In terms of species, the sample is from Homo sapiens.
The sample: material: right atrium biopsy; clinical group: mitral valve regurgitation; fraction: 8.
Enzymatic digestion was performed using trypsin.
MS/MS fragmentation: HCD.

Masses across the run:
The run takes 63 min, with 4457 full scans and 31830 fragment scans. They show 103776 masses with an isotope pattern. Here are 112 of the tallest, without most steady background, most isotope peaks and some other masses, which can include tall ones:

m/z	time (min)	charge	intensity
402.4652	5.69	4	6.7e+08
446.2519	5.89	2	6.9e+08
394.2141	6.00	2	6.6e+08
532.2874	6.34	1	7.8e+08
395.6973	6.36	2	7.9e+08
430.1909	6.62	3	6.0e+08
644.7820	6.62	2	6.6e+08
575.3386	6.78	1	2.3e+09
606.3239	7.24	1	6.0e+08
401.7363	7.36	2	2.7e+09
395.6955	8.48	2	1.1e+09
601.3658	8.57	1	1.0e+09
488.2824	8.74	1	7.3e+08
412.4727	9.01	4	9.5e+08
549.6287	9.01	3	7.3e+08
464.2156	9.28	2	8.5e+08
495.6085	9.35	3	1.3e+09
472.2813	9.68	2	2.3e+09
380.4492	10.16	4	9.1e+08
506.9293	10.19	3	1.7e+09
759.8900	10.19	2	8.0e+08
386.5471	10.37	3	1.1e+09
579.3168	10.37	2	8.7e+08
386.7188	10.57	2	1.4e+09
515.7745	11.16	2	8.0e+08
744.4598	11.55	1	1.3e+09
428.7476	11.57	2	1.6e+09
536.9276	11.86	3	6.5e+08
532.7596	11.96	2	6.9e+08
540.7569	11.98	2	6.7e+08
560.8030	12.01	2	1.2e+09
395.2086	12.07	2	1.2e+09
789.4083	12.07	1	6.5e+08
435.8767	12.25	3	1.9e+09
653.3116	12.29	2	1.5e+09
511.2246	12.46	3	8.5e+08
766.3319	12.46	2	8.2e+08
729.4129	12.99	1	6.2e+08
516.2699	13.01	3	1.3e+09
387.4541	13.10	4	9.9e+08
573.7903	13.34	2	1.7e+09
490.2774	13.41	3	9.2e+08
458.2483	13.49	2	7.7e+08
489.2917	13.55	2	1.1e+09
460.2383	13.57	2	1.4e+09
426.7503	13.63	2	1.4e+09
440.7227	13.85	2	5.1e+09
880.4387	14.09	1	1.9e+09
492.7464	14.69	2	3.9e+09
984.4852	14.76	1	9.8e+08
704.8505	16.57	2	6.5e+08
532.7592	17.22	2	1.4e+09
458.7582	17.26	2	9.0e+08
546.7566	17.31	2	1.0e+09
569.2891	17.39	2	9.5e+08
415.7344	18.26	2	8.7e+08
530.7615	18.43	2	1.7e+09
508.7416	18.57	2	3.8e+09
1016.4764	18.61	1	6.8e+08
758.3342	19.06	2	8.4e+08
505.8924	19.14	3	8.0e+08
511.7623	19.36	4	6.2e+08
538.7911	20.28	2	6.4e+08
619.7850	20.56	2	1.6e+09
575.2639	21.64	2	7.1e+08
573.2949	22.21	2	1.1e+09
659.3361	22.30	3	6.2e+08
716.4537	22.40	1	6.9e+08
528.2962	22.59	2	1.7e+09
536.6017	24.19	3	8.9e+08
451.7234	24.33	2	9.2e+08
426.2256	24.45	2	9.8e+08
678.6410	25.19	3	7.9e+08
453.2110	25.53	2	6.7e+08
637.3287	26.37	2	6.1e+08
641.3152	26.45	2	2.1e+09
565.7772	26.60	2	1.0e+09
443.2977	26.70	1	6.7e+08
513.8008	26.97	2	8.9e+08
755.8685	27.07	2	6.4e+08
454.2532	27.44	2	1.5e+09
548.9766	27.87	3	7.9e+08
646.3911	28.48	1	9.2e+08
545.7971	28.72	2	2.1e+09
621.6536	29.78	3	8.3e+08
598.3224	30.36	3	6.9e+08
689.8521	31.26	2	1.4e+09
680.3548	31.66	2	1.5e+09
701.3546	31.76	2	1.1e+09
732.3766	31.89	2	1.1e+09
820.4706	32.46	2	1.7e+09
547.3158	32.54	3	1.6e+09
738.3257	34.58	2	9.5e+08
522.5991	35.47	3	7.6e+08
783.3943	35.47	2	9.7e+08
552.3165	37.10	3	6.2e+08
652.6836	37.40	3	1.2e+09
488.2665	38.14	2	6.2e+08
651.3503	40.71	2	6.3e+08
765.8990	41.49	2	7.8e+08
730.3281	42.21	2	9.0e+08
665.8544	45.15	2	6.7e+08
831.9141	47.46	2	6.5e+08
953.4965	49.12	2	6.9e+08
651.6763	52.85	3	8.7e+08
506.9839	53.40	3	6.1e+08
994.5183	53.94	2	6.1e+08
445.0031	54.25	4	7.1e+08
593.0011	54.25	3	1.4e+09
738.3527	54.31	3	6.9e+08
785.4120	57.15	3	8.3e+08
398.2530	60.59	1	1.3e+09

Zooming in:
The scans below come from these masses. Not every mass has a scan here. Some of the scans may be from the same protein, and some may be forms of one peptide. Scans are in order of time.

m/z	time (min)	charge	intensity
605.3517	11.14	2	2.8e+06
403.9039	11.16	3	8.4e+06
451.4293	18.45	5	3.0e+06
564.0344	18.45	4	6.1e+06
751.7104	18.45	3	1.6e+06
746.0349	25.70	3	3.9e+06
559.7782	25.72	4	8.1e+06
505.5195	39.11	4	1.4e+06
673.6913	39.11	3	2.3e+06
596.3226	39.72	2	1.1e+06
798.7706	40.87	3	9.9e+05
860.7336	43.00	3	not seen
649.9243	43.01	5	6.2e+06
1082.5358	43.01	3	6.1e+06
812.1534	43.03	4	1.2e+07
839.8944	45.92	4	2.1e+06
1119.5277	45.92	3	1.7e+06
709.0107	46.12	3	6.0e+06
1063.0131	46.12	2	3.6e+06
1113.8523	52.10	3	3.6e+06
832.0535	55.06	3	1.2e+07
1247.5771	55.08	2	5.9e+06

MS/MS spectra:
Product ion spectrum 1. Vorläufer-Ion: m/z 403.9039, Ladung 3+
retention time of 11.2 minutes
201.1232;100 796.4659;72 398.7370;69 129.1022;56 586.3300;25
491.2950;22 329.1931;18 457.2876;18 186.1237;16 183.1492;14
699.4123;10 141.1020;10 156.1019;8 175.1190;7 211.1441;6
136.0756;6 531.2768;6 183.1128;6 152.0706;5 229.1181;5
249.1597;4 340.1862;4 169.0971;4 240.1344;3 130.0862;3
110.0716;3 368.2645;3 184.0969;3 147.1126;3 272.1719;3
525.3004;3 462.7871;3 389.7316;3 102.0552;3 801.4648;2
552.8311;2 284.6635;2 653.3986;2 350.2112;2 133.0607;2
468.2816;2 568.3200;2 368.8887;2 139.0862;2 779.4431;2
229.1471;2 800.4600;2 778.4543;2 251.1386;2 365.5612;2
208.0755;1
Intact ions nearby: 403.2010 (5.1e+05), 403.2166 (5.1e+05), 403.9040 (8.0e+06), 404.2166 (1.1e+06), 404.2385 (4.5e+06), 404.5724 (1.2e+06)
Possible sequences:
* DIGKPIEKGPR (confidence 99%)
From: Endothelial differentiation-related factor 1 (EDF1, O60869)
Assignments:
| m/z | ion |
|---|---|
| 201.1232 | a2+ |
| 796.4659 | y7+ |
| 398.7370 | y7++ |
| 586.3300 | y5+ |
| 491.2950 | y9++ |
| 329.1931 | y3+ |
| 457.2876 | y4+ |
| 186.1237 | int(GK) |
| 183.1492 | int(PI-CO) |
| 699.4123 | y6+ |
| 175.1190 | y1+ |
| 211.1441 | int(PI) |
| 229.1181 | b2+ |
| 340.1862 | int(PIE) |
| 272.1719 | y2+ |
| 525.3004 | int(PIEKG) |
| 462.7871 | y8++ |
| 389.7316 | y7-H2O++ |
| 102.0552 | immonium E |
| 284.6635 | y5-H2O++ |
| 350.2112 | y6++ |
| 468.2816 | int(KPIE) |
| 568.3200 | y5-H2O+ |
| 779.4431 | y7-NH3+ |
| 229.1471 | y4++ |
| 778.4543 | y7-H2O+ |
| 365.5612 | y10+++ |

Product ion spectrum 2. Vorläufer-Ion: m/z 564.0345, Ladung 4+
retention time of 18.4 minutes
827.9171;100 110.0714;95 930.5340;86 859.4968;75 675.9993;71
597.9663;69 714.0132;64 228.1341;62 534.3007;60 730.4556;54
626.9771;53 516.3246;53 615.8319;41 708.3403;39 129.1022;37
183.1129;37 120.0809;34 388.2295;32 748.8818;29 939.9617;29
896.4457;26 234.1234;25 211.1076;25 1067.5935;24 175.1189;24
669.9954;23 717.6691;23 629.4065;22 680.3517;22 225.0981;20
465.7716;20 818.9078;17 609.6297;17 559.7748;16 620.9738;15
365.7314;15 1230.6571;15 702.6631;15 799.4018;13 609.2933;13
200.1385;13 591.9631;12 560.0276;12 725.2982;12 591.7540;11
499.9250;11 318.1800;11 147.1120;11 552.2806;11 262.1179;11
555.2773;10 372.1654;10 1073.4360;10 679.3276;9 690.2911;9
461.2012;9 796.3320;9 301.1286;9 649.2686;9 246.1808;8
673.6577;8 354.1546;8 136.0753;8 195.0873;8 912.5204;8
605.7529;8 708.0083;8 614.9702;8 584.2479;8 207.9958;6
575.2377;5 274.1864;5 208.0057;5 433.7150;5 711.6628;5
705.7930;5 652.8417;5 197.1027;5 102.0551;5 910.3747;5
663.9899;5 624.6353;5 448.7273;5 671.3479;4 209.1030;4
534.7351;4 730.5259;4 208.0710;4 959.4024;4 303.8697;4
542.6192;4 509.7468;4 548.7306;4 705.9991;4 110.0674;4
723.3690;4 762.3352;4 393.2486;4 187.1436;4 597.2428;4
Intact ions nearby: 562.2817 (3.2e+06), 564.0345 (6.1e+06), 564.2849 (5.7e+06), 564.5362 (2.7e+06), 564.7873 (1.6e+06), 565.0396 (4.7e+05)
Possible sequences:
* LNFSHGTHEYHAETIKNVR (confidence 99%)
From: Pyruvate kinase PKM (PKM, P14618)
Assignments:
| m/z | ion |
|---|---|
| 827.9171 | y14++ |
| 110.0714 | immonium H |
| 930.5340 | y8+ |
| 859.4968 | y7+ |
| 675.9993 | y17+++ |
| 597.9663 | y15+++ |
| 714.0132 | y18+++ |
| 228.1341 | b2+ |
| 534.3007 | y9++ |
| 730.4556 | y6+ |
| 626.9771 | y16+++ |
| 516.3246 | y4+ |
| 615.8319 | y10++ |
| 120.0809 | immonium F |
| 388.2295 | y3+ |
| 748.8818 | y12++ |
| 939.9617 | y16++ |
| 896.4457 | y15++ |
| 234.1234 | int(NF-CO) |
| 211.1076 | b2-NH3+ |
| 1067.5935 | y9+ |
| 175.1189 | y1+ |
| 629.4065 | y5+ |
| 680.3517 | y11++ |
| 225.0981 | int(SH) |
| 465.7716 | y8++ |
| 818.9078 | y14-H2O++ |
| 559.7748 | parent-NH3++++ |
| 365.7314 | y6++ |
| 1230.6571 | y10+ |
| 799.4018 | y13++ |
| 200.1385 | a2+ |
| 560.0276 | parent-NH3++++ isotope |
| 552.2806 | y14+++ |
| 262.1179 | int(NF) |
| 372.1654 | int(FSH) |
| 301.1286 | int(YH) |
| 354.1546 | int(FSH-H2O) |
| 136.0753 | immonium Y |
| 195.0873 | int(HG) |
| 912.5204 | y8-H2O+ |
| 274.1864 | y2+ |
| 197.1027 | int(SH-CO) |
| 102.0551 | immonium E |
| 671.3479 | y11-H2O++ |
| 209.1030 | int(HA) |
| 762.3352 | b13++ |

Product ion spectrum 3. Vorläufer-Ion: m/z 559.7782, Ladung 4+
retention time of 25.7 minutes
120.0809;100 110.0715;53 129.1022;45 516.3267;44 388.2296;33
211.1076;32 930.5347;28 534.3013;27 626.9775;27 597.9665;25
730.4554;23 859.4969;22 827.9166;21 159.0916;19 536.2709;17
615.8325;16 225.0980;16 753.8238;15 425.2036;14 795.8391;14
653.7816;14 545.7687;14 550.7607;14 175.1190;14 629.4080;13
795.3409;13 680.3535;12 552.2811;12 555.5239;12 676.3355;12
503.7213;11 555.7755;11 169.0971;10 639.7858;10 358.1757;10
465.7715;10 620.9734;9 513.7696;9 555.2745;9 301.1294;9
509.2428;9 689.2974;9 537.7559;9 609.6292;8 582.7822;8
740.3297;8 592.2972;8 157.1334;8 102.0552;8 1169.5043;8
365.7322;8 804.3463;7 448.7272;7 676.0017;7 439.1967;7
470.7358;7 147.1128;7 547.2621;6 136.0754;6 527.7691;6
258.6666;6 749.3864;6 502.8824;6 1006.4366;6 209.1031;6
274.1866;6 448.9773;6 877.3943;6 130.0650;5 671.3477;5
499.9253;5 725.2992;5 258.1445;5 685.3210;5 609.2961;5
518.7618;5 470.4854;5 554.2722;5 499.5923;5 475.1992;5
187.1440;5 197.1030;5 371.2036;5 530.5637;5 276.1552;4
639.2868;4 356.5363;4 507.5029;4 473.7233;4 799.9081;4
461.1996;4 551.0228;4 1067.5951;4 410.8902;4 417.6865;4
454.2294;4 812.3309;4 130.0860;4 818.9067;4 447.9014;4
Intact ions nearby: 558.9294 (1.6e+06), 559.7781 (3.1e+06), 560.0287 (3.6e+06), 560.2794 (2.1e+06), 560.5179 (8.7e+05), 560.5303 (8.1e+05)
Against scan 2, this peptide measures about 17.03 Da lighter. Recurring here: scan 2's y9++, y10++, y11++, y14++, y14+++, y15+++, y16+++ and y17+++. Shifted by that mass, divided by the ion's charge: that scan's b2+ to 211.1076, b13++ to 753.8238.
Possible sequences:
* LN(-17.03)FSHGTHEYHAETIKNVR (confidence 70%)
From: Pyruvate kinase PKM (PKM, P14618), if the peptide is right
Assignments:
| m/z | ion |
|---|---|
| 120.0809 | immonium F |
| 110.0715 | immonium H |
| 516.3267 | y4+ |
| 388.2296 | y3+ |
| 211.1076 | b2+ |
| 930.5347 | y8+ |
| 534.3013 | y9++ |
| 626.9775 | y16+++ |
| 597.9665 | y15+++ |
| 730.4554 | y6+ |
| 859.4969 | y7+ |
| 827.9166 | y14++ |
| 615.8325 | y10++ |
| 225.0980 | int(SH) |
| 753.8238 | b13++ |
| 795.8391 | b14-NH3++ |
| 653.7816 | b11++ |
| 175.1190 | y1+ |
| 629.4080 | y5+ |
| 795.3409 | b14-H2O++ |
| 680.3535 | y11++ |
| 552.2811 | y14+++ |
| 555.5239 | parent-NH3++++ |
| 676.3355 | y17+++ isotope |
| 503.7213 | b9++ |
| 555.7755 | parent-NH3++++ isotope |
| 358.1757 | b3+ |
| 465.7715 | y8++ |
| 555.2745 | parent-H2O++++ |
| 301.1294 | int(YH) |
| 689.2974 | b12++ |
| 740.3297 | b7+ |
| 102.0552 | immonium E |
| 1169.5043 | b10+ |
| 365.7322 | y6++ |
| 804.3463 | b14++ |
| 676.0017 | y17+++ |
| 439.1967 | b8++ |
| 470.7358 | y16++++ isotope |
| 136.0754 | immonium Y |
| 258.6666 | y4++ |
| 502.8824 | b13+++ |
| 1006.4366 | b9+ |
| 209.1031 | int(HA) |
| 274.1866 | y2+ |
| 877.3943 | b8+ |
| 671.3477 | y11-H2O++ |
| 499.9253 | y12+++ isotope |
| 470.4854 | y16++++ |
| 499.5923 | y12+++ |
| 197.1030 | int(SH-CO) |
| 371.2036 | y3-NH3+ |
| 639.2868 | b6+ |
| 356.5363 | y9+++ |
| 1067.5951 | y9+ |
| 410.8902 | y10+++ |
| 818.9067 | y14-H2O++ |

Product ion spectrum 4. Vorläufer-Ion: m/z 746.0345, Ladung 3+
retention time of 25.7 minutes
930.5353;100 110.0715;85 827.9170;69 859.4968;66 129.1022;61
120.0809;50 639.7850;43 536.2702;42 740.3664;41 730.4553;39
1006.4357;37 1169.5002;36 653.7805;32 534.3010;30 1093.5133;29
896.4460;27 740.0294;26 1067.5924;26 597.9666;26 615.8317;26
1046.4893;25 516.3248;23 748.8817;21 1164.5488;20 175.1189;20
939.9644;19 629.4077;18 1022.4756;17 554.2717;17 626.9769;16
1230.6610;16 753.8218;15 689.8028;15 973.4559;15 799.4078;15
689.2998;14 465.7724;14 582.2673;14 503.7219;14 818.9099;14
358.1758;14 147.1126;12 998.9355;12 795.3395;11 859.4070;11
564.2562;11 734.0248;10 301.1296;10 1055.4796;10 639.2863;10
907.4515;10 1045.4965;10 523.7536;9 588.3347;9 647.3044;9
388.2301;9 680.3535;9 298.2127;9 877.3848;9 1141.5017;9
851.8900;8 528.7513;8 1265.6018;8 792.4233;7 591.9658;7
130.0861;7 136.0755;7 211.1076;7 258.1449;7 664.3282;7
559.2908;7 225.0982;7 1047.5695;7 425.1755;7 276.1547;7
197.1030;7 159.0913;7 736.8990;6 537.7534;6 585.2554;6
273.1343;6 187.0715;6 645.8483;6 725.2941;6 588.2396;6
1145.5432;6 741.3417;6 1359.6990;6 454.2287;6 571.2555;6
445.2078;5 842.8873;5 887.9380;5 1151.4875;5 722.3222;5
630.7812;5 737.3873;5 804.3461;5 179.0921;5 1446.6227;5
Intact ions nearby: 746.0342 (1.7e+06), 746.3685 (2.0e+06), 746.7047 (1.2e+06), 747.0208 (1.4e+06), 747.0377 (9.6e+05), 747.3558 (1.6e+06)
Against scan 2, the neutral mass is about 17.03 Da lighter. Shared peaks include scan 2's y10++, y11++, y12++, y13++, y14++, y15++, y16++ and y16+++. Shifted by that mass, divided by the ion's charge: that scan's b2+ to 211.1076, b13++ to 753.8218.
Possible sequences:
* LN(-17.03)FSHGTHEYHAETIKNVR (confidence 70%)
From: Pyruvate kinase PKM (PKM, P14618), if the peptide is right
Assignments:
| m/z | ion |
|---|---|
| 930.5353 | y8+ |
| 110.0715 | immonium H |
| 827.9170 | y14++ |
| 859.4968 | y7+ |
| 120.0809 | immonium F |
| 740.3664 | parent-H2O+++ isotope |
| 730.4553 | y6+ |
| 1006.4357 | b9+ |
| 1169.5002 | b10+ |
| 653.7805 | b11++ |
| 534.3010 | y9++ |
| 896.4460 | y15++ |
| 740.0294 | parent-H2O+++ |
| 1067.5924 | y9+ |
| 615.8317 | y10++ |
| 516.3248 | y4+ |
| 748.8817 | y12++ |
| 175.1189 | y1+ |
| 939.9644 | y16++ |
| 629.4077 | y5+ |
| 554.2717 | a5+ |
| 626.9769 | y16+++ |
| 1230.6610 | y10+ |
| 753.8218 | b13++ |
| 689.8028 | b12++ isotope |
| 799.4078 | y13++ |
| 689.2998 | b12++ |
| 465.7724 | y8++ |
| 582.2673 | b5+ |
| 503.7219 | b9++ |
| 818.9099 | y14-H2O++ |
| 358.1758 | b3+ |
| 795.3395 | b14-H2O++ |
| 564.2562 | b5-H2O+ |
| 301.1296 | int(YH) |
| 639.2863 | b6+ |
| 388.2301 | y3+ |
| 680.3535 | y11++ |
| 1141.5017 | a10+ |
| 851.8900 | b15-H2O++ |
| 136.0755 | immonium Y |
| 211.1076 | b2+ |
| 225.0982 | int(SH) |
| 425.1755 | int(GTHE) |
| 197.1030 | int(SH-CO) |
| 585.2554 | b10++ |
| 273.1343 | int(YH-CO) |
| 1359.6990 | y11+ |
| 445.2078 | b4+ |
| 887.9380 | y15-NH3++ |
| 1151.4875 | b10-H2O+ |
| 722.3222 | b7-H2O+ |
| 804.3461 | b14++ |

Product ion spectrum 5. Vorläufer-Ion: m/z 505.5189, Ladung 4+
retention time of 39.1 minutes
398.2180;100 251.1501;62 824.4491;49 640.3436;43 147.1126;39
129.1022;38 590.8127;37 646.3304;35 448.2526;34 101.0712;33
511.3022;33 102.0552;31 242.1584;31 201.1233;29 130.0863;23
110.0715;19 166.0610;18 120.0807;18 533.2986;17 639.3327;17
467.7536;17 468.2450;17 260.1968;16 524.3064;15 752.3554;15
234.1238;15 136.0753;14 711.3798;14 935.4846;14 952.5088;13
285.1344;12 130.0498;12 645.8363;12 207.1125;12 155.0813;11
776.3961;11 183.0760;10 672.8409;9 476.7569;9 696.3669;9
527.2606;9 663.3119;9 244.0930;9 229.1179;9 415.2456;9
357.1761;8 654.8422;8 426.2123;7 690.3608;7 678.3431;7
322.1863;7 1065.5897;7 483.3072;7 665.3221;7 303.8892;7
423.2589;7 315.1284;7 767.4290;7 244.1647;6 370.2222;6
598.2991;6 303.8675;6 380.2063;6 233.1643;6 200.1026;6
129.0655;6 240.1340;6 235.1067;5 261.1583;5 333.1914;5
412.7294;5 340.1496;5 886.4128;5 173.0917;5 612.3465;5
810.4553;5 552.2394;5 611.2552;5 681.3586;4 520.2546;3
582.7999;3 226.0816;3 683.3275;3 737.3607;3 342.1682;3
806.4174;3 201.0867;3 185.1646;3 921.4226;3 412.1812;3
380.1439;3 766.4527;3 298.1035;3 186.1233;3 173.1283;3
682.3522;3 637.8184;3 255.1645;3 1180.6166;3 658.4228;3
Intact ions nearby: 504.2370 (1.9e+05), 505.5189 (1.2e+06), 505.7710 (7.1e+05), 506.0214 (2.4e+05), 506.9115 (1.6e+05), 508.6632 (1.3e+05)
Possible sequences:
* IHFIEAQDLQGKDTYLK (confidence 99%)
From: Extended synaptotagmin-2 (ESYT2, A0FGR8)
Assignments:
| m/z | ion |
|---|---|
| 398.2180 | b3+ |
| 251.1501 | b2+ |
| 824.4491 | y7+ |
| 640.3436 | b5+ |
| 147.1126 | y1+ |
| 129.1022 | y1-H2O+ |
| 590.8127 | y10++ |
| 646.3304 | y11-NH3++ |
| 101.0712 | immonium Q |
| 511.3022 | b4+ |
| 102.0552 | immonium E |
| 201.1233 | int(DL-CO) |
| 130.0863 | y1-NH3+ |
| 110.0715 | immonium H |
| 120.0807 | immonium F |
| 533.2986 | y9++ |
| 639.3327 | y5+ |
| 467.7536 | y8-H2O++ |
| 468.2450 | y8-NH3++ |
| 260.1968 | y2+ |
| 524.3064 | y4+ |
| 136.0753 | immonium Y |
| 711.3798 | b6+ |
| 935.4846 | y8-NH3+ |
| 952.5088 | y8+ |
| 285.1344 | int(HF) |
| 645.8363 | y11-H2O++ |
| 183.0760 | int(EA-H2O) |
| 476.7569 | y8++ |
| 527.2606 | int(HFIE) |
| 244.0930 | int(QD) |
| 229.1179 | int(DL) |
| 357.1761 | int(QDL) |
| 654.8422 | y11++ |
| 690.3608 | y12++ |
| 1065.5897 | y9+ |
| 483.3072 | a4+ |
| 423.2589 | y3+ |
| 315.1284 | int(AQD) |
| 767.4290 | y6+ |
| 370.2222 | a3+ |
| 380.2063 | b3-H2O+ |
| 233.1643 | int(FI-CO) |
| 200.1026 | int(AQ) |
| 261.1583 | int(FI) |
| 412.7294 | y7++ |
| 173.0917 | int(EA-CO) |
| 612.3465 | a5+ |
| 681.3586 | y12-H2O++ |
| 201.0867 | int(EA) |
| 380.1439 | int(DTY) |
| 186.1233 | int(GK) |
| 682.3522 | b12-NH3++ |
| 1180.6166 | y10+ |

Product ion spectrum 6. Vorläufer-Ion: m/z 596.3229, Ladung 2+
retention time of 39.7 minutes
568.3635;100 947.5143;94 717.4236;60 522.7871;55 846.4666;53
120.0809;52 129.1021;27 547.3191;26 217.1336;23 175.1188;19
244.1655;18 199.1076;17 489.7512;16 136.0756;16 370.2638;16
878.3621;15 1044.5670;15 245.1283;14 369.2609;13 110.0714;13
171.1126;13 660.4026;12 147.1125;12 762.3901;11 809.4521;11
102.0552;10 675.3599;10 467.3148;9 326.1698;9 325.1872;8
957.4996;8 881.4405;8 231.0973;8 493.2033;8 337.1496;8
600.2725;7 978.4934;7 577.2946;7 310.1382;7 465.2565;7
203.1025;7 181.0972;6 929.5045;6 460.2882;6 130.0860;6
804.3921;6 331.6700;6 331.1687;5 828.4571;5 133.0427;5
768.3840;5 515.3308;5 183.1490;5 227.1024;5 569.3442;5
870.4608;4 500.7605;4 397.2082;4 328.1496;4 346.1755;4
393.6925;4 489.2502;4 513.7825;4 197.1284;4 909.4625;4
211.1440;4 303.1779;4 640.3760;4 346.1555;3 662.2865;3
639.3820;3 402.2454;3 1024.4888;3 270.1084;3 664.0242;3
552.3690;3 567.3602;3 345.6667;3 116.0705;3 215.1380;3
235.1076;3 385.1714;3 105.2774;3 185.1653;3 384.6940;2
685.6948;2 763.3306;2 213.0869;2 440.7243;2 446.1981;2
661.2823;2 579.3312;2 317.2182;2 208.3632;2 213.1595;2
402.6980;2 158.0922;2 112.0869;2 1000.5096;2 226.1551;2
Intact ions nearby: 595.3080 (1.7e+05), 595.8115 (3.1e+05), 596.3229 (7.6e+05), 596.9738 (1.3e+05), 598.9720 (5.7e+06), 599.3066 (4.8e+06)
Possible sequences:
* FPTEGLSSVVR (confidence 99%)
From: von Willebrand factor A domain-containing protein 8 (VWA8, A3KMH1)
Assignments:
| m/z | ion |
|---|---|
| 947.5143 | y9+ |
| 717.4236 | y7+ |
| 522.7871 | y10++ |
| 846.4666 | y8+ |
| 120.0809 | immonium F |
| 547.3191 | y5+ |
| 217.1336 | a2+ |
| 175.1188 | y1+ |
| 199.1076 | int(PT) |
| 1044.5670 | y10+ |
| 245.1283 | b2+ |
| 171.1126 | int(GL) |
| 660.4026 | y6+ |
| 102.0552 | immonium E |
| 231.0973 | int(TE) |
| 310.1382 | int(PTE-H2O) |
| 465.2565 | y9-H2O++ |
| 203.1025 | int(TE-CO) |
| 181.0972 | int(PT-H2O) |
| 929.5045 | y9-H2O+ |
| 460.2882 | y4+ |
| 828.4571 | y8-H2O+ |
| 328.1496 | int(PTE) |
| 346.1755 | b3+ |
| 513.7825 | y10-H2O++ |
| 385.1714 | int(PTEG) |
| 213.0869 | int(TE-H2O) |
| 158.0922 | y1-NH3+ |
| 112.0869 | immonium R-NH3 |

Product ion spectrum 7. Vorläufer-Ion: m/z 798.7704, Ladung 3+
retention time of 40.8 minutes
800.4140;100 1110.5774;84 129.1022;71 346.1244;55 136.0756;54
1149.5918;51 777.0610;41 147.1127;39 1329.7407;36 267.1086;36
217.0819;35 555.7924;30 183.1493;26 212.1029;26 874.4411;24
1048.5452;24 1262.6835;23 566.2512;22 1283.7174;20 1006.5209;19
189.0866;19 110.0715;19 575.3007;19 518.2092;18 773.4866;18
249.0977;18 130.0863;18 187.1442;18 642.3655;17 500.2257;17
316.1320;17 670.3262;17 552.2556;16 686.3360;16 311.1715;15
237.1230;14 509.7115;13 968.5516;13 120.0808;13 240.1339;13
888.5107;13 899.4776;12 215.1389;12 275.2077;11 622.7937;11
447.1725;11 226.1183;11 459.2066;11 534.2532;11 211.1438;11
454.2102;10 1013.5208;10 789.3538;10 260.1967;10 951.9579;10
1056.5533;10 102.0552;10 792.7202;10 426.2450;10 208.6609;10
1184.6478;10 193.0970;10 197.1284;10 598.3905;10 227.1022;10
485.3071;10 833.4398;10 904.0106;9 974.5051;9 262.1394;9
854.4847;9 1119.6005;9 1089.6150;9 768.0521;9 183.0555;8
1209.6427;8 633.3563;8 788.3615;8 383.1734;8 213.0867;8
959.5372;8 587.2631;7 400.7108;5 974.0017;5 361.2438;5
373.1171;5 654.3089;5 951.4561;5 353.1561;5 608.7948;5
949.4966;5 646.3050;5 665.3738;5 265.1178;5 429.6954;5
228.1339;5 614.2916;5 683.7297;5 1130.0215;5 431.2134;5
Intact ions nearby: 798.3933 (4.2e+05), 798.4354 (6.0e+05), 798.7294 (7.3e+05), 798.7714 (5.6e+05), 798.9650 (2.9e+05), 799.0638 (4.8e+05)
Possible sequences:
* SEEIQVIKEKVPNVPQEALDK picked at isotope +1 (confidence 99%)
From: von Willebrand factor A domain-containing protein 8 (VWA8, A3KMH1)
Assignments:
| m/z | ion |
|---|---|
| 800.4140 | y7+ |
| 1110.5774 | y10+ |
| 129.1022 | y1-H2O+ |
| 346.1244 | b3+ |
| 147.1127 | y1+ |
| 217.0819 | b2+ |
| 555.7924 | y10++ |
| 1283.7174 | b11+ |
| 189.0866 | a2+ |
| 575.3007 | y5+ |
| 130.0863 | y1-NH3+ |
| 642.3655 | b11++ |
| 686.3360 | b6+ |
| 311.1715 | int(VPN) |
| 899.4776 | y8+ |
| 459.2066 | b4+ |
| 1013.5208 | y9+ |
| 1056.5533 | b9+ |
| 102.0552 | immonium E |
| 1184.6478 | b10+ |
| 485.3071 | int(KEKV) |
| 904.0106 | y16++ |
| 262.1394 | y2+ |
| 854.4847 | y15++ |
| 1209.6427 | y11+ |
| 633.3563 | b11-H2O++ |
| 959.5372 | y17-NH3++ |
| 587.2631 | b5+ |
| 400.7108 | y7++ |
| 654.3089 | int(PQEALD) |
| 431.2134 | a4+ |

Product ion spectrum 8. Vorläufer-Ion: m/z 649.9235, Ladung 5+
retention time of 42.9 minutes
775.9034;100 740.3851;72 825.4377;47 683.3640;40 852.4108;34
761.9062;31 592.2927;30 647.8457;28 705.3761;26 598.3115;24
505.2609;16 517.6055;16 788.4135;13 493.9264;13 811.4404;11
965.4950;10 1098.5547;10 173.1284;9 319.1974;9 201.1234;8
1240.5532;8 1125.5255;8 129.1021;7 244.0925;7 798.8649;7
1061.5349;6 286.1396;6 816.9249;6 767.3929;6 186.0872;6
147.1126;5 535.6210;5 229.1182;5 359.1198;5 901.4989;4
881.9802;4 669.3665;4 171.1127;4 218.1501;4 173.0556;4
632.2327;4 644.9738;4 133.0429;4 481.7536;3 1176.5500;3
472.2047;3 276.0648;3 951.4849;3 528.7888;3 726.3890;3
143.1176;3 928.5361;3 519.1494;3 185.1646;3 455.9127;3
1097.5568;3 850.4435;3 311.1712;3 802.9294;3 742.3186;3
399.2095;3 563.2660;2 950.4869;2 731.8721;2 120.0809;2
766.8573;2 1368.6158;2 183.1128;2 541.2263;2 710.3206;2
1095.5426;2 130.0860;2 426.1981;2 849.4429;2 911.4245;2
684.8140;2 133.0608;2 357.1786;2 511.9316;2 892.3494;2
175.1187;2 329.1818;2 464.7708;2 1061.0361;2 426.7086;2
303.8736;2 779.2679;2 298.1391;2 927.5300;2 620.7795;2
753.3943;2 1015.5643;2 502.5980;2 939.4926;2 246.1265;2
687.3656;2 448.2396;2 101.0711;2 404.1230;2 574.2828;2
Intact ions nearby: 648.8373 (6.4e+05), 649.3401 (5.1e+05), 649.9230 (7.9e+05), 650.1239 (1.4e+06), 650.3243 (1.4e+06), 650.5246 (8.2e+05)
Possible sequences:
* KPRPTRAEGSDVANAVLDGADC(+57.02)IM(+15.99)LSGETAK (confidence 99%)
From: Pyruvate kinase PKM (PKM, P14618)
Assignments:
| m/z | ion |
|---|---|
| 775.9034 | b15++ |
| 740.3851 | b14++ |
| 825.4377 | b16++ |
| 683.3640 | b13++ |
| 852.4108 | y8+ |
| 592.2927 | y6+ |
| 647.8457 | b12++ |
| 705.3761 | y7+ |
| 598.3115 | b11++ |
| 505.2609 | y5+ |
| 517.6055 | b15+++ |
| 788.4135 | y8-CH4SO+ |
| 493.9264 | b14+++ |
| 965.4950 | y9+ |
| 319.1974 | y3+ |
| 201.1234 | y2-NH3+ |
| 1240.5532 | y11+ |
| 1125.5255 | y10+ |
| 129.1021 | y1-H2O+ |
| 244.0925 | int(DGA) |
| 798.8649 | y15++ |
| 1061.5349 | y10-CH4SO+ |
| 286.1396 | int(DVA) |
| 816.9249 | b16-NH3++ |
| 767.3929 | b15-NH3++ |
| 186.0872 | int(AN) |
| 147.1126 | y1+ |
| 229.1182 | int(LD) |
| 359.1198 | int(DGAD) |
| 901.4989 | y9-CH4SO+ |
| 881.9802 | b17++ |
| 171.1127 | int(VA) |
| 218.1501 | y2+ |
| 173.0556 | int(DG) |
| 133.0429 | immonium C(cam) |
| 1176.5500 | y11-CH4SO+ |
| 276.0648 | int(DC(+57.02)) |
| 143.1176 | int(VA-CO) |
| 455.9127 | b13+++ |
| 742.3186 | y14++ |
| 399.2095 | b11+++ |
| 563.2660 | y10++ |
| 731.8721 | b14-NH3++ |
| 1368.6158 | y13+ |
| 710.3206 | y14-CH4SO++ |
| 130.0860 | y1-NH3+ |
| 684.8140 | y13++ |
| 357.1786 | int(LDGA) |
| 1061.0361 | b21++ |
| 426.7086 | y8++ |
| 620.7795 | y11++ |
| 939.4926 | b18++ |
| 687.3656 | y7-H2O+ |
| 448.2396 | y4+ |
| 404.1230 | int(GADC(+57.02)) |
| 574.2828 | y6-H2O+ |

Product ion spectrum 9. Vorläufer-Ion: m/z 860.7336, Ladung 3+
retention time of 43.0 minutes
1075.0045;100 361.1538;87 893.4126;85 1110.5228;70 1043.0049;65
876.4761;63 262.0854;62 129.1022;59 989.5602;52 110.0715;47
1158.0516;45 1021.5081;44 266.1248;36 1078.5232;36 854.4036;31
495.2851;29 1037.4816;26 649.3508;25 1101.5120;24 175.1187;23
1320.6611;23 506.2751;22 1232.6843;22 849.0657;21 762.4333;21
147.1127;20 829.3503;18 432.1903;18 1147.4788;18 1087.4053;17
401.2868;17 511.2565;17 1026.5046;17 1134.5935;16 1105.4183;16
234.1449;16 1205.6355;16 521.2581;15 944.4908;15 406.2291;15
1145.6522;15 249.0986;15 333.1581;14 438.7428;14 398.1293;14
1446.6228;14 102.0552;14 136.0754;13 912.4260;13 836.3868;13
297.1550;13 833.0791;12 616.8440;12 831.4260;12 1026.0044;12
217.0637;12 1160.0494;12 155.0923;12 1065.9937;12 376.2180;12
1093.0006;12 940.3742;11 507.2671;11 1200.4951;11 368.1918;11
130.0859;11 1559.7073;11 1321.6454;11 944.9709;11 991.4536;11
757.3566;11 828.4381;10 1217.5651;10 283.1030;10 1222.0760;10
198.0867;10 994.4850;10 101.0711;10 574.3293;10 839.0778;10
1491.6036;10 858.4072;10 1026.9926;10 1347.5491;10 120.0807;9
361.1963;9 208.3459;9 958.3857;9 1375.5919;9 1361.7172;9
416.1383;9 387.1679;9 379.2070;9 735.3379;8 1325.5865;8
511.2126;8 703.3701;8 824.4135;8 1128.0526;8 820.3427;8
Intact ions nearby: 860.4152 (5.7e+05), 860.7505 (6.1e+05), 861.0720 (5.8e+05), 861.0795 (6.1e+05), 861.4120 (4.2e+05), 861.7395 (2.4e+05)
Possible sequences:
* M(+15.99)NVAPAC(+57.02)LPERDWAESTLM(+15.99)TQK (confidence 90%)
From: Coagulation factor X (F10, P00742)
Assignments:
| m/z | ion |
|---|---|
| 1075.0045 | y18++ |
| 361.1538 | b3+ |
| 1110.5228 | y19++ |
| 1043.0049 | y18-CH4SO++ |
| 262.0854 | b2+ |
| 129.1022 | y1-H2O+ |
| 1078.5232 | y19-CH4SO++ |
| 854.4036 | y14++ |
| 1101.5120 | y19-H2O++ |
| 147.1127 | y1+ |
| 432.1903 | b4+ |
| 333.1581 | a3+ |
| 102.0552 | immonium E |
| 297.1550 | b3-CH4SO+ |
| 1160.0494 | y20++ |
| 1065.9937 | y18-H2O++ |
| 376.2180 | y3+ |
| 368.1918 | b4-CH4SO+ |
| 130.0859 | y1-NH3+ |
| 198.0867 | b2-CH4SO+ |
| 101.0711 | immonium Q |
| 387.1679 | int(WAE) |
| 824.4135 | y7+ |
| 1128.0526 | y20-CH4SO++ |
Likely interfering peptide: EGNDLYHEM(+15.99)IESGVINLKDATSK, 3+, precursor 860.42. Ions: y2+ 234.1449, y4+ 406.2291, b4+ 416.1383, y5+ 521.2581, y6+ 649.3508, y7+ 762.4333, b7+ 829.3503, y8+ 876.4761, b8+ 958.3857, y9+ 989.5602, b9+ 1105.4183, y11+ 1145.6522, y12+ 1232.6843, b11+ 1347.5491, y13+ 1361.7172, b13+ 1491.6036

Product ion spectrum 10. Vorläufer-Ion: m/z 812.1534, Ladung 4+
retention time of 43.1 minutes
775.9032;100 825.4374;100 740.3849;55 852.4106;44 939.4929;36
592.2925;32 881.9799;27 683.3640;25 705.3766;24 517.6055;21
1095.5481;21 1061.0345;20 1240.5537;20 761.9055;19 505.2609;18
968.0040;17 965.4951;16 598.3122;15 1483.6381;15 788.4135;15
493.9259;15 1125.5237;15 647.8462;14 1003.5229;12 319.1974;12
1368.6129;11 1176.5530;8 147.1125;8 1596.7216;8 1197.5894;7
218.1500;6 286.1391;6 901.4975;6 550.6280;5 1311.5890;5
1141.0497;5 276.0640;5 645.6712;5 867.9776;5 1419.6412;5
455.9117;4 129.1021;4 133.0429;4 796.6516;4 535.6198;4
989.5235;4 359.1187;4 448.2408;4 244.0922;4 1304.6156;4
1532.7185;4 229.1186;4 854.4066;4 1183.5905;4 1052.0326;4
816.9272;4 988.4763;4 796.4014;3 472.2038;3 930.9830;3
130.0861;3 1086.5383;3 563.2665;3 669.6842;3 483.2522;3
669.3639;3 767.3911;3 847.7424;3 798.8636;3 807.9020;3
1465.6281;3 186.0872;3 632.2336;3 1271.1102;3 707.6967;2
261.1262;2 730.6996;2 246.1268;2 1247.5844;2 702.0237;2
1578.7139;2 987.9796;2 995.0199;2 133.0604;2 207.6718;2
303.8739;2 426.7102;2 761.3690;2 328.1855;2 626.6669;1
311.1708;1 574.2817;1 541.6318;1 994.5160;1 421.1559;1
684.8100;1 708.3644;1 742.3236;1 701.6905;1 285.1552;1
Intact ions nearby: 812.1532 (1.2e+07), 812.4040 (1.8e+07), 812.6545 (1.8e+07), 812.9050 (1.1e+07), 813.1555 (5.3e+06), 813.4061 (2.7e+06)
The same neutral mass as scan 8, at another charge and at about the same time. The peaks in common include that scan's y9+, y10+, y10++, y11+, y13+, y13++, y14++ and y15++.
Possible sequences:
* KPRPTRAEGSDVANAVLDGADC(+57.02)IM(+15.99)LSGETAK (confidence 99%)
From: Pyruvate kinase PKM (PKM, P14618)
Assignments:
| m/z | ion |
|---|---|
| 775.9032 | b15++ |
| 825.4374 | b16++ |
| 740.3849 | b14++ |
| 852.4106 | y8+ |
| 939.4929 | b18++ |
| 592.2925 | y6+ |
| 881.9799 | b17++ |
| 683.3640 | b13++ |
| 705.3766 | y7+ |
| 517.6055 | b15+++ |
| 1061.0345 | b21++ |
| 1240.5537 | y11+ |
| 505.2609 | y5+ |
| 968.0040 | b19++ |
| 965.4951 | y9+ |
| 598.3122 | b11++ |
| 1483.6381 | y14+ |
| 788.4135 | y8-CH4SO+ |
| 493.9259 | b14+++ |
| 1125.5237 | y10+ |
| 647.8462 | b12++ |
| 1003.5229 | b20++ |
| 319.1974 | y3+ |
| 1368.6129 | y13+ |
| 1176.5530 | y11-CH4SO+ |
| 147.1125 | y1+ |
| 1596.7216 | y15+ |
| 1197.5894 | b23++ |
| 218.1500 | y2+ |
| 286.1391 | int(DVA) |
| 901.4975 | y9-CH4SO+ |
| 550.6280 | b16+++ |
| 1311.5890 | y12+ |
| 1141.0497 | b22++ |
| 276.0640 | int(DC(+57.02)) |
| 645.6712 | b19+++ |
| 1419.6412 | y14-CH4SO+ |
| 455.9117 | b13+++ |
| 129.1021 | y1-H2O+ |
| 133.0429 | immonium C(cam) |
| 359.1187 | int(DGAD) |
| 448.2408 | y4+ |
| 244.0922 | int(DGA) |
| 1304.6156 | y13-CH4SO+ |
| 1532.7185 | y15-CH4SO+ |
| 229.1186 | int(LD) |
| 1052.0326 | b21-H2O++ |
| 816.9272 | b16-NH3++ |
| 930.9830 | b18-NH3++ |
| 130.0861 | y1-NH3+ |
| 563.2665 | y10++ |
| 483.2522 | y9++ |
| 767.3911 | b15-NH3++ |
| 847.7424 | b24+++ |
| 798.8636 | y15++ |
| 807.9020 | parent-NH3++++ |
| 1465.6281 | y14-H2O+ |
| 186.0872 | int(AN) |
| 1271.1102 | b24++ |
| 707.6967 | b21+++ |
| 261.1262 | int(IM(+15.99)) |
| 1247.5844 | y12-CH4SO+ |
| 1578.7139 | y15-H2O+ |
| 995.0199 | b20-H2O++ isotope |
| 426.7102 | y8++ |
| 328.1855 | int(VLD) |
| 626.6669 | b18+++ |
| 574.2817 | y6-H2O+ |
| 994.5160 | b20-H2O++ |
| 421.1559 | int(C(+57.02)IM(+15.99)) |
| 684.8100 | y13++ |
| 742.3236 | y14++ |
| 285.1552 | int(VAN) |

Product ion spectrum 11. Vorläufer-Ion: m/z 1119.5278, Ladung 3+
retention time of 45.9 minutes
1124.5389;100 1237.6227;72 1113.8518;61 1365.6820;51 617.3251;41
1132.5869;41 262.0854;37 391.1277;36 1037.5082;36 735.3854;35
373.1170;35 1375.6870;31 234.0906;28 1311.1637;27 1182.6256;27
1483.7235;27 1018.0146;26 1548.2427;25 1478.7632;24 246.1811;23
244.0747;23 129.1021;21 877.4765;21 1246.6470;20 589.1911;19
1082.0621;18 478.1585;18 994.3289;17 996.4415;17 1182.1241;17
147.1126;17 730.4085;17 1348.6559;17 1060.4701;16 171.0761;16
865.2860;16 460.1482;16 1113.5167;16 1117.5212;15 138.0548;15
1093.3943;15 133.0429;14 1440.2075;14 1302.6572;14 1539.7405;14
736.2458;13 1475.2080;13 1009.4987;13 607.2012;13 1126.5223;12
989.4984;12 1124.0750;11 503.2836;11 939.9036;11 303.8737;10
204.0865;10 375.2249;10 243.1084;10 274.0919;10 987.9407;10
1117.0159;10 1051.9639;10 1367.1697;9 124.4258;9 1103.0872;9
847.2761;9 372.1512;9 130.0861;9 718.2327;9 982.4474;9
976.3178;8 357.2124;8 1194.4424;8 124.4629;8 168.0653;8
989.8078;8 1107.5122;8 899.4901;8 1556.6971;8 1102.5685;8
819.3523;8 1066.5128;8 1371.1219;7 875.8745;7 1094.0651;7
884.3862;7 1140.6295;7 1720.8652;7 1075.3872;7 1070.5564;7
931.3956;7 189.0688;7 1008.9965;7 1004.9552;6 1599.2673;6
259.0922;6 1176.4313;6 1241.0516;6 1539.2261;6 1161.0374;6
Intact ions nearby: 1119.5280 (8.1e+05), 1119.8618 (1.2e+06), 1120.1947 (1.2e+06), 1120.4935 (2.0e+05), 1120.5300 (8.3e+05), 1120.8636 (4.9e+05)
Possible sequences:
* C(+57.02)TESEEEEVTKGKENQLQLSC(+57.02)FINQEVK (confidence 99%)
From: Ubiquitin carboxyl-terminal hydrolase 14 (USP14, P54578)
Assignments:
| m/z | ion |
|---|---|
| 1124.5389 | y9+ |
| 1237.6227 | y10+ |
| 1113.8518 | parent-NH3+++ |
| 1365.6820 | y11+ |
| 617.3251 | y5+ |
| 1132.5869 | y19++ |
| 262.0854 | b2+ |
| 391.1277 | b3+ |
| 1037.5082 | y8+ |
| 373.1170 | b3-H2O+ |
| 1375.6870 | y23++ |
| 234.0906 | a2+ |
| 1311.1637 | y22++ |
| 1182.6256 | y20++ isotope |
| 1483.7235 | y25++ |
| 1018.0146 | y17++ |
| 1548.2427 | y26++ |
| 1478.7632 | y12+ |
| 246.1811 | y2+ |
| 244.0747 | b2-H2O+ |
| 129.1021 | y1-H2O+ |
| 877.4765 | y7+ |
| 1246.6470 | y21++ |
| 589.1911 | b5-H2O+ |
| 1082.0621 | y18++ |
| 478.1585 | b4+ |
| 994.3289 | b8+ |
| 996.4415 | b17++ |
| 1182.1241 | y20++ |
| 147.1126 | y1+ |
| 730.4085 | y6+ |
| 1348.6559 | y11-NH3+ |
| 1060.4701 | b18++ |
| 865.2860 | b7+ |
| 460.1482 | b4-H2O+ |
| 1113.5167 | parent-H2O+++ |
| 1117.5212 | b19++ isotope |
| 1093.3943 | b9+ |
| 133.0429 | a1+ |
| 1440.2075 | y24++ |
| 1302.6572 | y22-NH3++ |
| 1539.7405 | y26-NH3++ |
| 736.2458 | b6+ |
| 1475.2080 | y25-NH3++ |
| 1009.4987 | y17-NH3++ |
| 607.2012 | b5+ |
| 989.4984 | y16++ |
| 1124.0750 | y19-NH3++ |
| 503.2836 | y4+ |
| 939.9036 | b16++ |
| 375.2249 | y3+ |
| 243.1084 | int(NQ) |
| 987.9407 | b17-NH3++ |
| 1117.0159 | b19++ |
| 1051.9639 | b18-NH3++ |
| 1367.1697 | y23-NH3++ |
| 847.2761 | b7-H2O+ |
| 372.1512 | int(ENQ) |
| 130.0861 | y1-NH3+ |
| 718.2327 | b6-H2O+ |
| 976.3178 | b8-H2O+ |
| 357.2124 | y3-H2O+ |
| 1194.4424 | b10+ |
| 1107.5122 | y9-NH3+ |
| 875.8745 | b15++ |
| 1720.8652 | y14+ |
| 1075.3872 | b9-H2O+ |
| 931.3956 | b16-NH3++ |
| 259.0922 | int(EE) |
| 1176.4313 | b10-H2O+ |
| 1539.2261 | y26-H2O++ |

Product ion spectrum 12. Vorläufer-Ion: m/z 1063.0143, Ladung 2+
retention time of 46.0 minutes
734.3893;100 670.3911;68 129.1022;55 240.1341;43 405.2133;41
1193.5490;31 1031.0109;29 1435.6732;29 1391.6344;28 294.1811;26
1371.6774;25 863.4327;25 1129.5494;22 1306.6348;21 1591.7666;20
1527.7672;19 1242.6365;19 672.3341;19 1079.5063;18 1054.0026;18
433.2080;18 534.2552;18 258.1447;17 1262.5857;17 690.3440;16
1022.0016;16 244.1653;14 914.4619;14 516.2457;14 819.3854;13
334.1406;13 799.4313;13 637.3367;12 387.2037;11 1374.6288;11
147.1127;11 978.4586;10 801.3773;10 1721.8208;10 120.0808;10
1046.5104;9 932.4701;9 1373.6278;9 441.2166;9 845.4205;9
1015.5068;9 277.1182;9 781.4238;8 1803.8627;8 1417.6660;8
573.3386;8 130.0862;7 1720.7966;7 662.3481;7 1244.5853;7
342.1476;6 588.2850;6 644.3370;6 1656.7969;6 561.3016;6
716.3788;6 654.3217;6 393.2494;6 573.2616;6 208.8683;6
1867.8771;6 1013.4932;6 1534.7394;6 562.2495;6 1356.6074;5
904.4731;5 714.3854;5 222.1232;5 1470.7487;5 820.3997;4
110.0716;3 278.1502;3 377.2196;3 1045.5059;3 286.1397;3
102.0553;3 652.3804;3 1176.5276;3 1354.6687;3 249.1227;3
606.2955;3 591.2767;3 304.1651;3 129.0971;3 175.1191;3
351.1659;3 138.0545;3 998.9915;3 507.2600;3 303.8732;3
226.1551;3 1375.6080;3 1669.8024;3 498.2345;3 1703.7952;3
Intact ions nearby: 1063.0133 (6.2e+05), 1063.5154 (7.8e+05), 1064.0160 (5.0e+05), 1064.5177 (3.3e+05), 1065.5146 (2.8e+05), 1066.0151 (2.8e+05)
Possible sequences:
* EKFEGVELNTDEPPM(+15.99)VFK (confidence 99%)
From: Ubiquitin carboxyl-terminal hydrolase 14 (USP14, P54578)
Assignments:
| m/z | ion |
|---|---|
| 734.3893 | y6+ |
| 670.3911 | y6-CH4SO+ |
| 129.1022 | y1-H2O+ |
| 240.1341 | b2-H2O+ |
| 405.2133 | b3+ |
| 1193.5490 | y10+ |
| 1031.0109 | parent-CH4SO++ |
| 1435.6732 | y12+ |
| 1391.6344 | b12+ |
| 294.1811 | y2+ |
| 1371.6774 | y12-CH4SO+ |
| 863.4327 | y7+ |
| 1129.5494 | b10-H2O+ |
| 1306.6348 | y11+ |
| 1591.7666 | y14+ |
| 1527.7672 | y14-CH4SO+ |
| 1242.6365 | y11-CH4SO+ |
| 672.3341 | b6-H2O+ |
| 1079.5063 | y9+ |
| 1054.0026 | parent-H2O++ |
| 433.2080 | int(FEGV) |
| 534.2552 | b4+ |
| 258.1447 | b2+ |
| 1262.5857 | b11+ |
| 690.3440 | b6+ |
| 914.4619 | b8-H2O+ |
| 516.2457 | b4-H2O+ |
| 819.3854 | b7+ |
| 334.1406 | int(FEG) |
| 799.4313 | y7-CH4SO+ |
| 637.3367 | y5+ |
| 387.2037 | b3-H2O+ |
| 1374.6288 | b12-H2O+ isotope |
| 147.1127 | y1+ |
| 978.4586 | y8+ |
| 801.3773 | b7-H2O+ |
| 120.0808 | immonium F |
| 1046.5104 | b9+ |
| 932.4701 | b8+ |
| 1373.6278 | b12-H2O+ |
| 441.2166 | int(PPM(+15.99)V) |
| 845.4205 | y7-H2O+ |
| 1015.5068 | y9-CH4SO+ |
| 277.1182 | int(FE) |
| 1417.6660 | y12-H2O+ |
| 573.3386 | y5-CH4SO+ |
| 130.0862 | y1-NH3+ |
| 1720.7966 | y15+ |
| 662.3481 | a6+ |
| 1244.5853 | b11-H2O+ |
| 342.1476 | int(PPM(+15.99)) |
| 588.2850 | int(PPM(+15.99)VF) |
| 393.2494 | y3+ |
| 573.2616 | b5-H2O+ |
| 1867.8771 | y16+ |
| 1534.7394 | y13+ |
| 904.4731 | a8+ |
| 1470.7487 | y13-CH4SO+ |
| 377.2196 | a3+ |
| 286.1397 | int(EGV) |
| 102.0553 | a1+ |
| 1176.5276 | y10-NH3+ |
| 249.1227 | int(FE-CO) |
| 591.2767 | b5+ |
| 1703.7952 | y15-NH3+ |

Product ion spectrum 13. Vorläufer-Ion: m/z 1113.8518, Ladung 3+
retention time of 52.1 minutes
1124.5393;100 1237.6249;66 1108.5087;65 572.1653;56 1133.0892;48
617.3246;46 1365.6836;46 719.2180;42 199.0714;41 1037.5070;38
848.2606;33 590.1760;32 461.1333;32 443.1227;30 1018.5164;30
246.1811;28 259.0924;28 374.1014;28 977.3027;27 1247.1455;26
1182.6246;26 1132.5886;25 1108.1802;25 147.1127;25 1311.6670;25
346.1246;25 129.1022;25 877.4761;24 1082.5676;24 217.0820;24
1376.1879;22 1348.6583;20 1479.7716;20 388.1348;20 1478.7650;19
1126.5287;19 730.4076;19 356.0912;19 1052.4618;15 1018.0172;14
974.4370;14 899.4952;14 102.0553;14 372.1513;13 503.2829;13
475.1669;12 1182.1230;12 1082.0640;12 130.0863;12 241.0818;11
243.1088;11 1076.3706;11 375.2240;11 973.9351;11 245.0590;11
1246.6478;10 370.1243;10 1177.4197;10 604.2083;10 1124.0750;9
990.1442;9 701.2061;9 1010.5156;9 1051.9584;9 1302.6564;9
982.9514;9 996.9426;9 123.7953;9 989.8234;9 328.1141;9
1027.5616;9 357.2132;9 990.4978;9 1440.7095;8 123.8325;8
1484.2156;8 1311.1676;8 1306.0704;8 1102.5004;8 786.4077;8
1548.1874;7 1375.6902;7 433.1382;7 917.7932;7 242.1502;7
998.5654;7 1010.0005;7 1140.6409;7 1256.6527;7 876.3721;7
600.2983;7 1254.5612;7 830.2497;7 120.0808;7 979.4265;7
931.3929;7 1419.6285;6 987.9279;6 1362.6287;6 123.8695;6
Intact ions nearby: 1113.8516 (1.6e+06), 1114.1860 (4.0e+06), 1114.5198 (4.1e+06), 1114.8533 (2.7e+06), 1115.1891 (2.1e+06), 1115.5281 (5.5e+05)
Relative to scan 11, this peptide measures about 17.03 Da lighter. Recurring here: that scan's y12+, y17++, y18++, y19++, y20++, y21++, y22++ and y23++. Shifted by that mass: that scan's b2+ to 245.0590, b3+ to 374.1014, b4+ to 461.1333, b5+ to 590.1760, b6+ to 719.2180.
Possible sequences:
* C(+39.99)TESEEEEVTKGKENQLQLSC(+57.02)FINQEVK (confidence 75%)
From: Ubiquitin carboxyl-terminal hydrolase 14 (USP14, P54578), if the peptide is right
Assignments:
| m/z | ion |
|---|---|
| 1124.5393 | y9+ |
| 1237.6249 | y10+ |
| 1108.5087 | b19++ |
| 572.1653 | b5-H2O+ |
| 1133.0892 | y19++ isotope |
| 617.3246 | y5+ |
| 1365.6836 | y11+ |
| 719.2180 | b6+ |
| 199.0714 | int(ES-H2O) |
| 1037.5070 | y8+ |
| 848.2606 | b7+ |
| 590.1760 | b5+ |
| 461.1333 | b4+ |
| 443.1227 | b4-H2O+ |
| 1018.5164 | y17++ isotope |
| 246.1811 | y2+ |
| 259.0924 | int(EE) |
| 374.1014 | b3+ |
| 977.3027 | b8+ |
| 1247.1455 | y21++ isotope |
| 1182.6246 | y20++ isotope |
| 1132.5886 | y19++ |
| 1108.1802 | parent-NH3+++ |
| 147.1127 | y1+ |
| 346.1246 | int(ESE) |
| 129.1022 | y1-H2O+ |
| 877.4761 | y7+ |
| 1082.5676 | y18++ isotope |
| 217.0820 | int(ES) |
| 1376.1879 | y23++ isotope |
| 1348.6583 | y11-NH3+ |
| 1479.7716 | y12+ isotope |
| 388.1348 | int(EEE) |
| 1478.7650 | y12+ |
| 730.4076 | y6+ |
| 356.0912 | b3-H2O+ |
| 1052.4618 | b18++ isotope |
| 1018.0172 | y17++ |
| 102.0553 | immonium E |
| 372.1513 | int(ENQ) |
| 503.2829 | y4+ |
| 475.1669 | int(ESEE) |
| 1182.1230 | y20++ |
| 1082.0640 | y18++ |
| 130.0863 | y1-NH3+ |
| 241.0818 | int(EE-H2O) |
| 243.1088 | int(NQ) |
| 1076.3706 | b9+ |
| 375.2240 | y3+ |
| 245.0590 | b2+ |
| 1246.6478 | y21++ |
| 370.1243 | int(EEE-H2O) |
| 1177.4197 | b10+ |
| 1124.0750 | y19-NH3++ |
| 701.2061 | b6-H2O+ |
| 1051.9584 | b18++ |
| 1302.6564 | y22-NH3++ |
| 328.1141 | int(ESE-H2O) |
| 357.2132 | y3-H2O+ |
| 1311.1676 | y22++ |
| 1375.6902 | y23++ |
| 433.1382 | a4+ |
| 242.1502 | int(QL) |
| 600.2983 | y5-NH3+ |
| 830.2497 | b7-H2O+ |
| 120.0808 | immonium F |
| 979.4265 | b17-NH3++ |
| 931.3929 | b16++ |
| 987.9279 | b17++ |

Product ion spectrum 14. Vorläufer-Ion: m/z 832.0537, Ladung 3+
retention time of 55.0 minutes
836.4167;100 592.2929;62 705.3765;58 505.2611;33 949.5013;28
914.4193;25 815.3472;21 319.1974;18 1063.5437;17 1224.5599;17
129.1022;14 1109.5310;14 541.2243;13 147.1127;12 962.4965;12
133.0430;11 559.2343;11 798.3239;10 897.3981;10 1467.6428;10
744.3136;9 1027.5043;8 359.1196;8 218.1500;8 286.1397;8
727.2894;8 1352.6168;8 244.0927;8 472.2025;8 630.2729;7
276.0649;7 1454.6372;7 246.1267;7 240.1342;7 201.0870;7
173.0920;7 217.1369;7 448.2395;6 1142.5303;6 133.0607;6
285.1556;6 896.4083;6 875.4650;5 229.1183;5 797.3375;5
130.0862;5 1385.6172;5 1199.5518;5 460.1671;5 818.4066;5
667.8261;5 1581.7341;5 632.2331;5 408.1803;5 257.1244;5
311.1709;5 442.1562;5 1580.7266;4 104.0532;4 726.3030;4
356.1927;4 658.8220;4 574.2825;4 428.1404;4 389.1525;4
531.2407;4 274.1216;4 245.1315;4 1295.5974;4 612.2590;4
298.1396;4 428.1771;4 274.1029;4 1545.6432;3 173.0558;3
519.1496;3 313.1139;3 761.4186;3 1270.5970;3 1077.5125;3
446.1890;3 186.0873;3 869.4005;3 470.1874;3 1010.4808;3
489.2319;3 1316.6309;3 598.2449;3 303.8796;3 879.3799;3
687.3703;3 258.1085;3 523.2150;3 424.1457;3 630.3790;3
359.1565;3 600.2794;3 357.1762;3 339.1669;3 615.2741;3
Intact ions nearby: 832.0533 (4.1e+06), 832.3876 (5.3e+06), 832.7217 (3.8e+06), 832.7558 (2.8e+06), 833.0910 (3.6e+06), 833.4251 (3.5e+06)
Relative to scan 8, this peptide measures about 751.44 Da lighter. Recurring here: scan 8's y1+, y2+, y3+, y4+, y5+, y6+ and y7+.
Possible sequences:
* AEGSDVANAVLDGADC(+57.02)IMLSGETAK (confidence 99%)
From: Pyruvate kinase PKM (PKM, P14618)
Assignments:
| m/z | ion |
|---|---|
| 836.4167 | y8+ |
| 592.2929 | y6+ |
| 705.3765 | y7+ |
| 505.2611 | y5+ |
| 949.5013 | y9+ |
| 914.4193 | b10+ |
| 815.3472 | b9+ |
| 319.1974 | y3+ |
| 1224.5599 | y11+ |
| 129.1022 | y1-H2O+ |
| 1109.5310 | y10+ |
| 541.2243 | b6-H2O+ |
| 147.1127 | y1+ |
| 133.0430 | immonium C(cam) |
| 559.2343 | b6+ |
| 798.3239 | b9-NH3+ |
| 897.3981 | b10-NH3+ |
| 1467.6428 | y14+ |
| 744.3136 | b8+ |
| 1027.5043 | b11+ |
| 359.1196 | int(DGAD) |
| 218.1500 | y2+ |
| 286.1397 | int(DVA) |
| 727.2894 | b8-NH3+ |
| 1352.6168 | y13+ |
| 244.0927 | int(DGA) |
| 630.2729 | b7+ |
| 276.0649 | int(DC(+57.02)) |
| 246.1267 | int(C(+57.02)I-CO) |
| 201.0870 | b2+ |
| 173.0920 | a2+ |
| 217.1369 | int(IM-CO) |
| 448.2395 | y4+ |
| 1142.5303 | b12+ |
| 285.1556 | int(VAN) |
| 896.4083 | b10-H2O+ |
| 229.1183 | int(LD) |
| 797.3375 | b9-H2O+ |
| 130.0862 | y1-NH3+ |
| 1385.6172 | b15+ |
| 1199.5518 | b13+ |
| 460.1671 | b5+ |
| 818.4066 | y8-H2O+ |
| 1581.7341 | y15+ isotope |
| 257.1244 | int(ANA) |
| 442.1562 | b5-H2O+ |
| 1580.7266 | y15+ |
| 104.0532 | immonium M |
| 726.3030 | b8-H2O+ |
| 356.1927 | int(VANA) |
| 574.2825 | y6-H2O+ |
| 531.2407 | a6+ |
| 274.1216 | int(C(+57.02)I) |
| 245.1315 | int(IM) |
| 1295.5974 | y12+ |
| 612.2590 | b7-H2O+ |
| 274.1029 | int(EGS) |
| 1545.6432 | b16+ |
| 173.0558 | int(DG) |
| 1270.5970 | b14+ |
| 186.0873 | int(AN) |
| 1010.4808 | b11-NH3+ |
| 687.3703 | y7-H2O+ |
| 258.1085 | b3+ |
| 359.1565 | int(GSDV) |
| 357.1762 | int(LDGA) |
Likely interfering peptide: EKSEFKLELDDVTSNMEQIIK, 3+, precursor 832.76. Ions: y5+ 630.3790, y6+ 761.4186, y7+ 875.4650, y8+ 962.4965, y9+ 1063.5437

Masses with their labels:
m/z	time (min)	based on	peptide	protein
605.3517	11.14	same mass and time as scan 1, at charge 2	DIGKPIEKGPR	EDF1
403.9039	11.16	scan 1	DIGKPIEKGPR	EDF1
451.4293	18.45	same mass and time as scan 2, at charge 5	LNFSHGTHEYHAETIKNVR	PKM
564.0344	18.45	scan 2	LNFSHGTHEYHAETIKNVR	PKM
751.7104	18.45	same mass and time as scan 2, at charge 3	LNFSHGTHEYHAETIKNVR	PKM
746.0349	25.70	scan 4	LN(-17.03)FSHGTHEYHAETIKNVR (uncertain)	PKM, if the peptide is right
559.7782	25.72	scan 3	LN(-17.03)FSHGTHEYHAETIKNVR (uncertain)	PKM, if the peptide is right
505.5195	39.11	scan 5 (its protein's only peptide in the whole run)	IHFIEAQDLQGKDTYLK	ESYT2 (rests on one peptide)
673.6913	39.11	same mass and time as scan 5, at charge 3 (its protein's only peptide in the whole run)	IHFIEAQDLQGKDTYLK	ESYT2 (rests on one peptide)
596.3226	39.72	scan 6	FPTEGLSSVVR	VWA8
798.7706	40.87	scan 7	SEEIQVIKEKVPNVPQEALDK picked at isotope +1	VWA8
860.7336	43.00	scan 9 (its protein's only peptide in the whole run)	M(+15.99)NVAPAC(+57.02)LPERDWAESTLM(+15.99)TQK	F10 (rests on one peptide)
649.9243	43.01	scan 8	KPRPTRAEGSDVANAVLDGADC(+57.02)IM(+15.99)LSGETAK	PKM
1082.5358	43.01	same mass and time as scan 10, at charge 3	KPRPTRAEGSDVANAVLDGADC(+57.02)IM(+15.99)LSGETAK	PKM
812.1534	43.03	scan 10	KPRPTRAEGSDVANAVLDGADC(+57.02)IM(+15.99)LSGETAK	PKM
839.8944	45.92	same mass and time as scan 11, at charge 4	C(+57.02)TESEEEEVTKGKENQLQLSC(+57.02)FINQEVK	USP14
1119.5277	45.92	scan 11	C(+57.02)TESEEEEVTKGKENQLQLSC(+57.02)FINQEVK	USP14
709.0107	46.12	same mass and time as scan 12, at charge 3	EKFEGVELNTDEPPM(+15.99)VFK	USP14
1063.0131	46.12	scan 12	EKFEGVELNTDEPPM(+15.99)VFK	USP14
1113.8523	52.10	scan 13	C(+39.99)TESEEEEVTKGKENQLQLSC(+57.02)FINQEVK (uncertain)	USP14, if the peptide is right
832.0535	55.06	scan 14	AEGSDVANAVLDGADC(+57.02)IMLSGETAK	PKM
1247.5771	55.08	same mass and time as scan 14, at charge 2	AEGSDVANAVLDGADC(+57.02)IMLSGETAK	PKM

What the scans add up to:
- Scans 2, 8, 10 and 14: 3 peptides of Pyruvate kinase PKM (PKM, P14618). These scans cover residues 74-92 and 337-367 of its 531 residues. Scans 3 and 4 may belong here too.
- Scans 6 and 7: 2 peptides of von Willebrand factor A domain-containing protein 8 (VWA8, A3KMH1). These scans cover residues 614-634 and 990-1000 of its 1905 residues.
- Scans 11 and 12: 2 peptides of Ubiquitin carboxyl-terminal hydrolase 14 (USP14, P54578). These scans cover residues 13-30 and 257-284 of its 494 residues. Scan 13 may belong here too.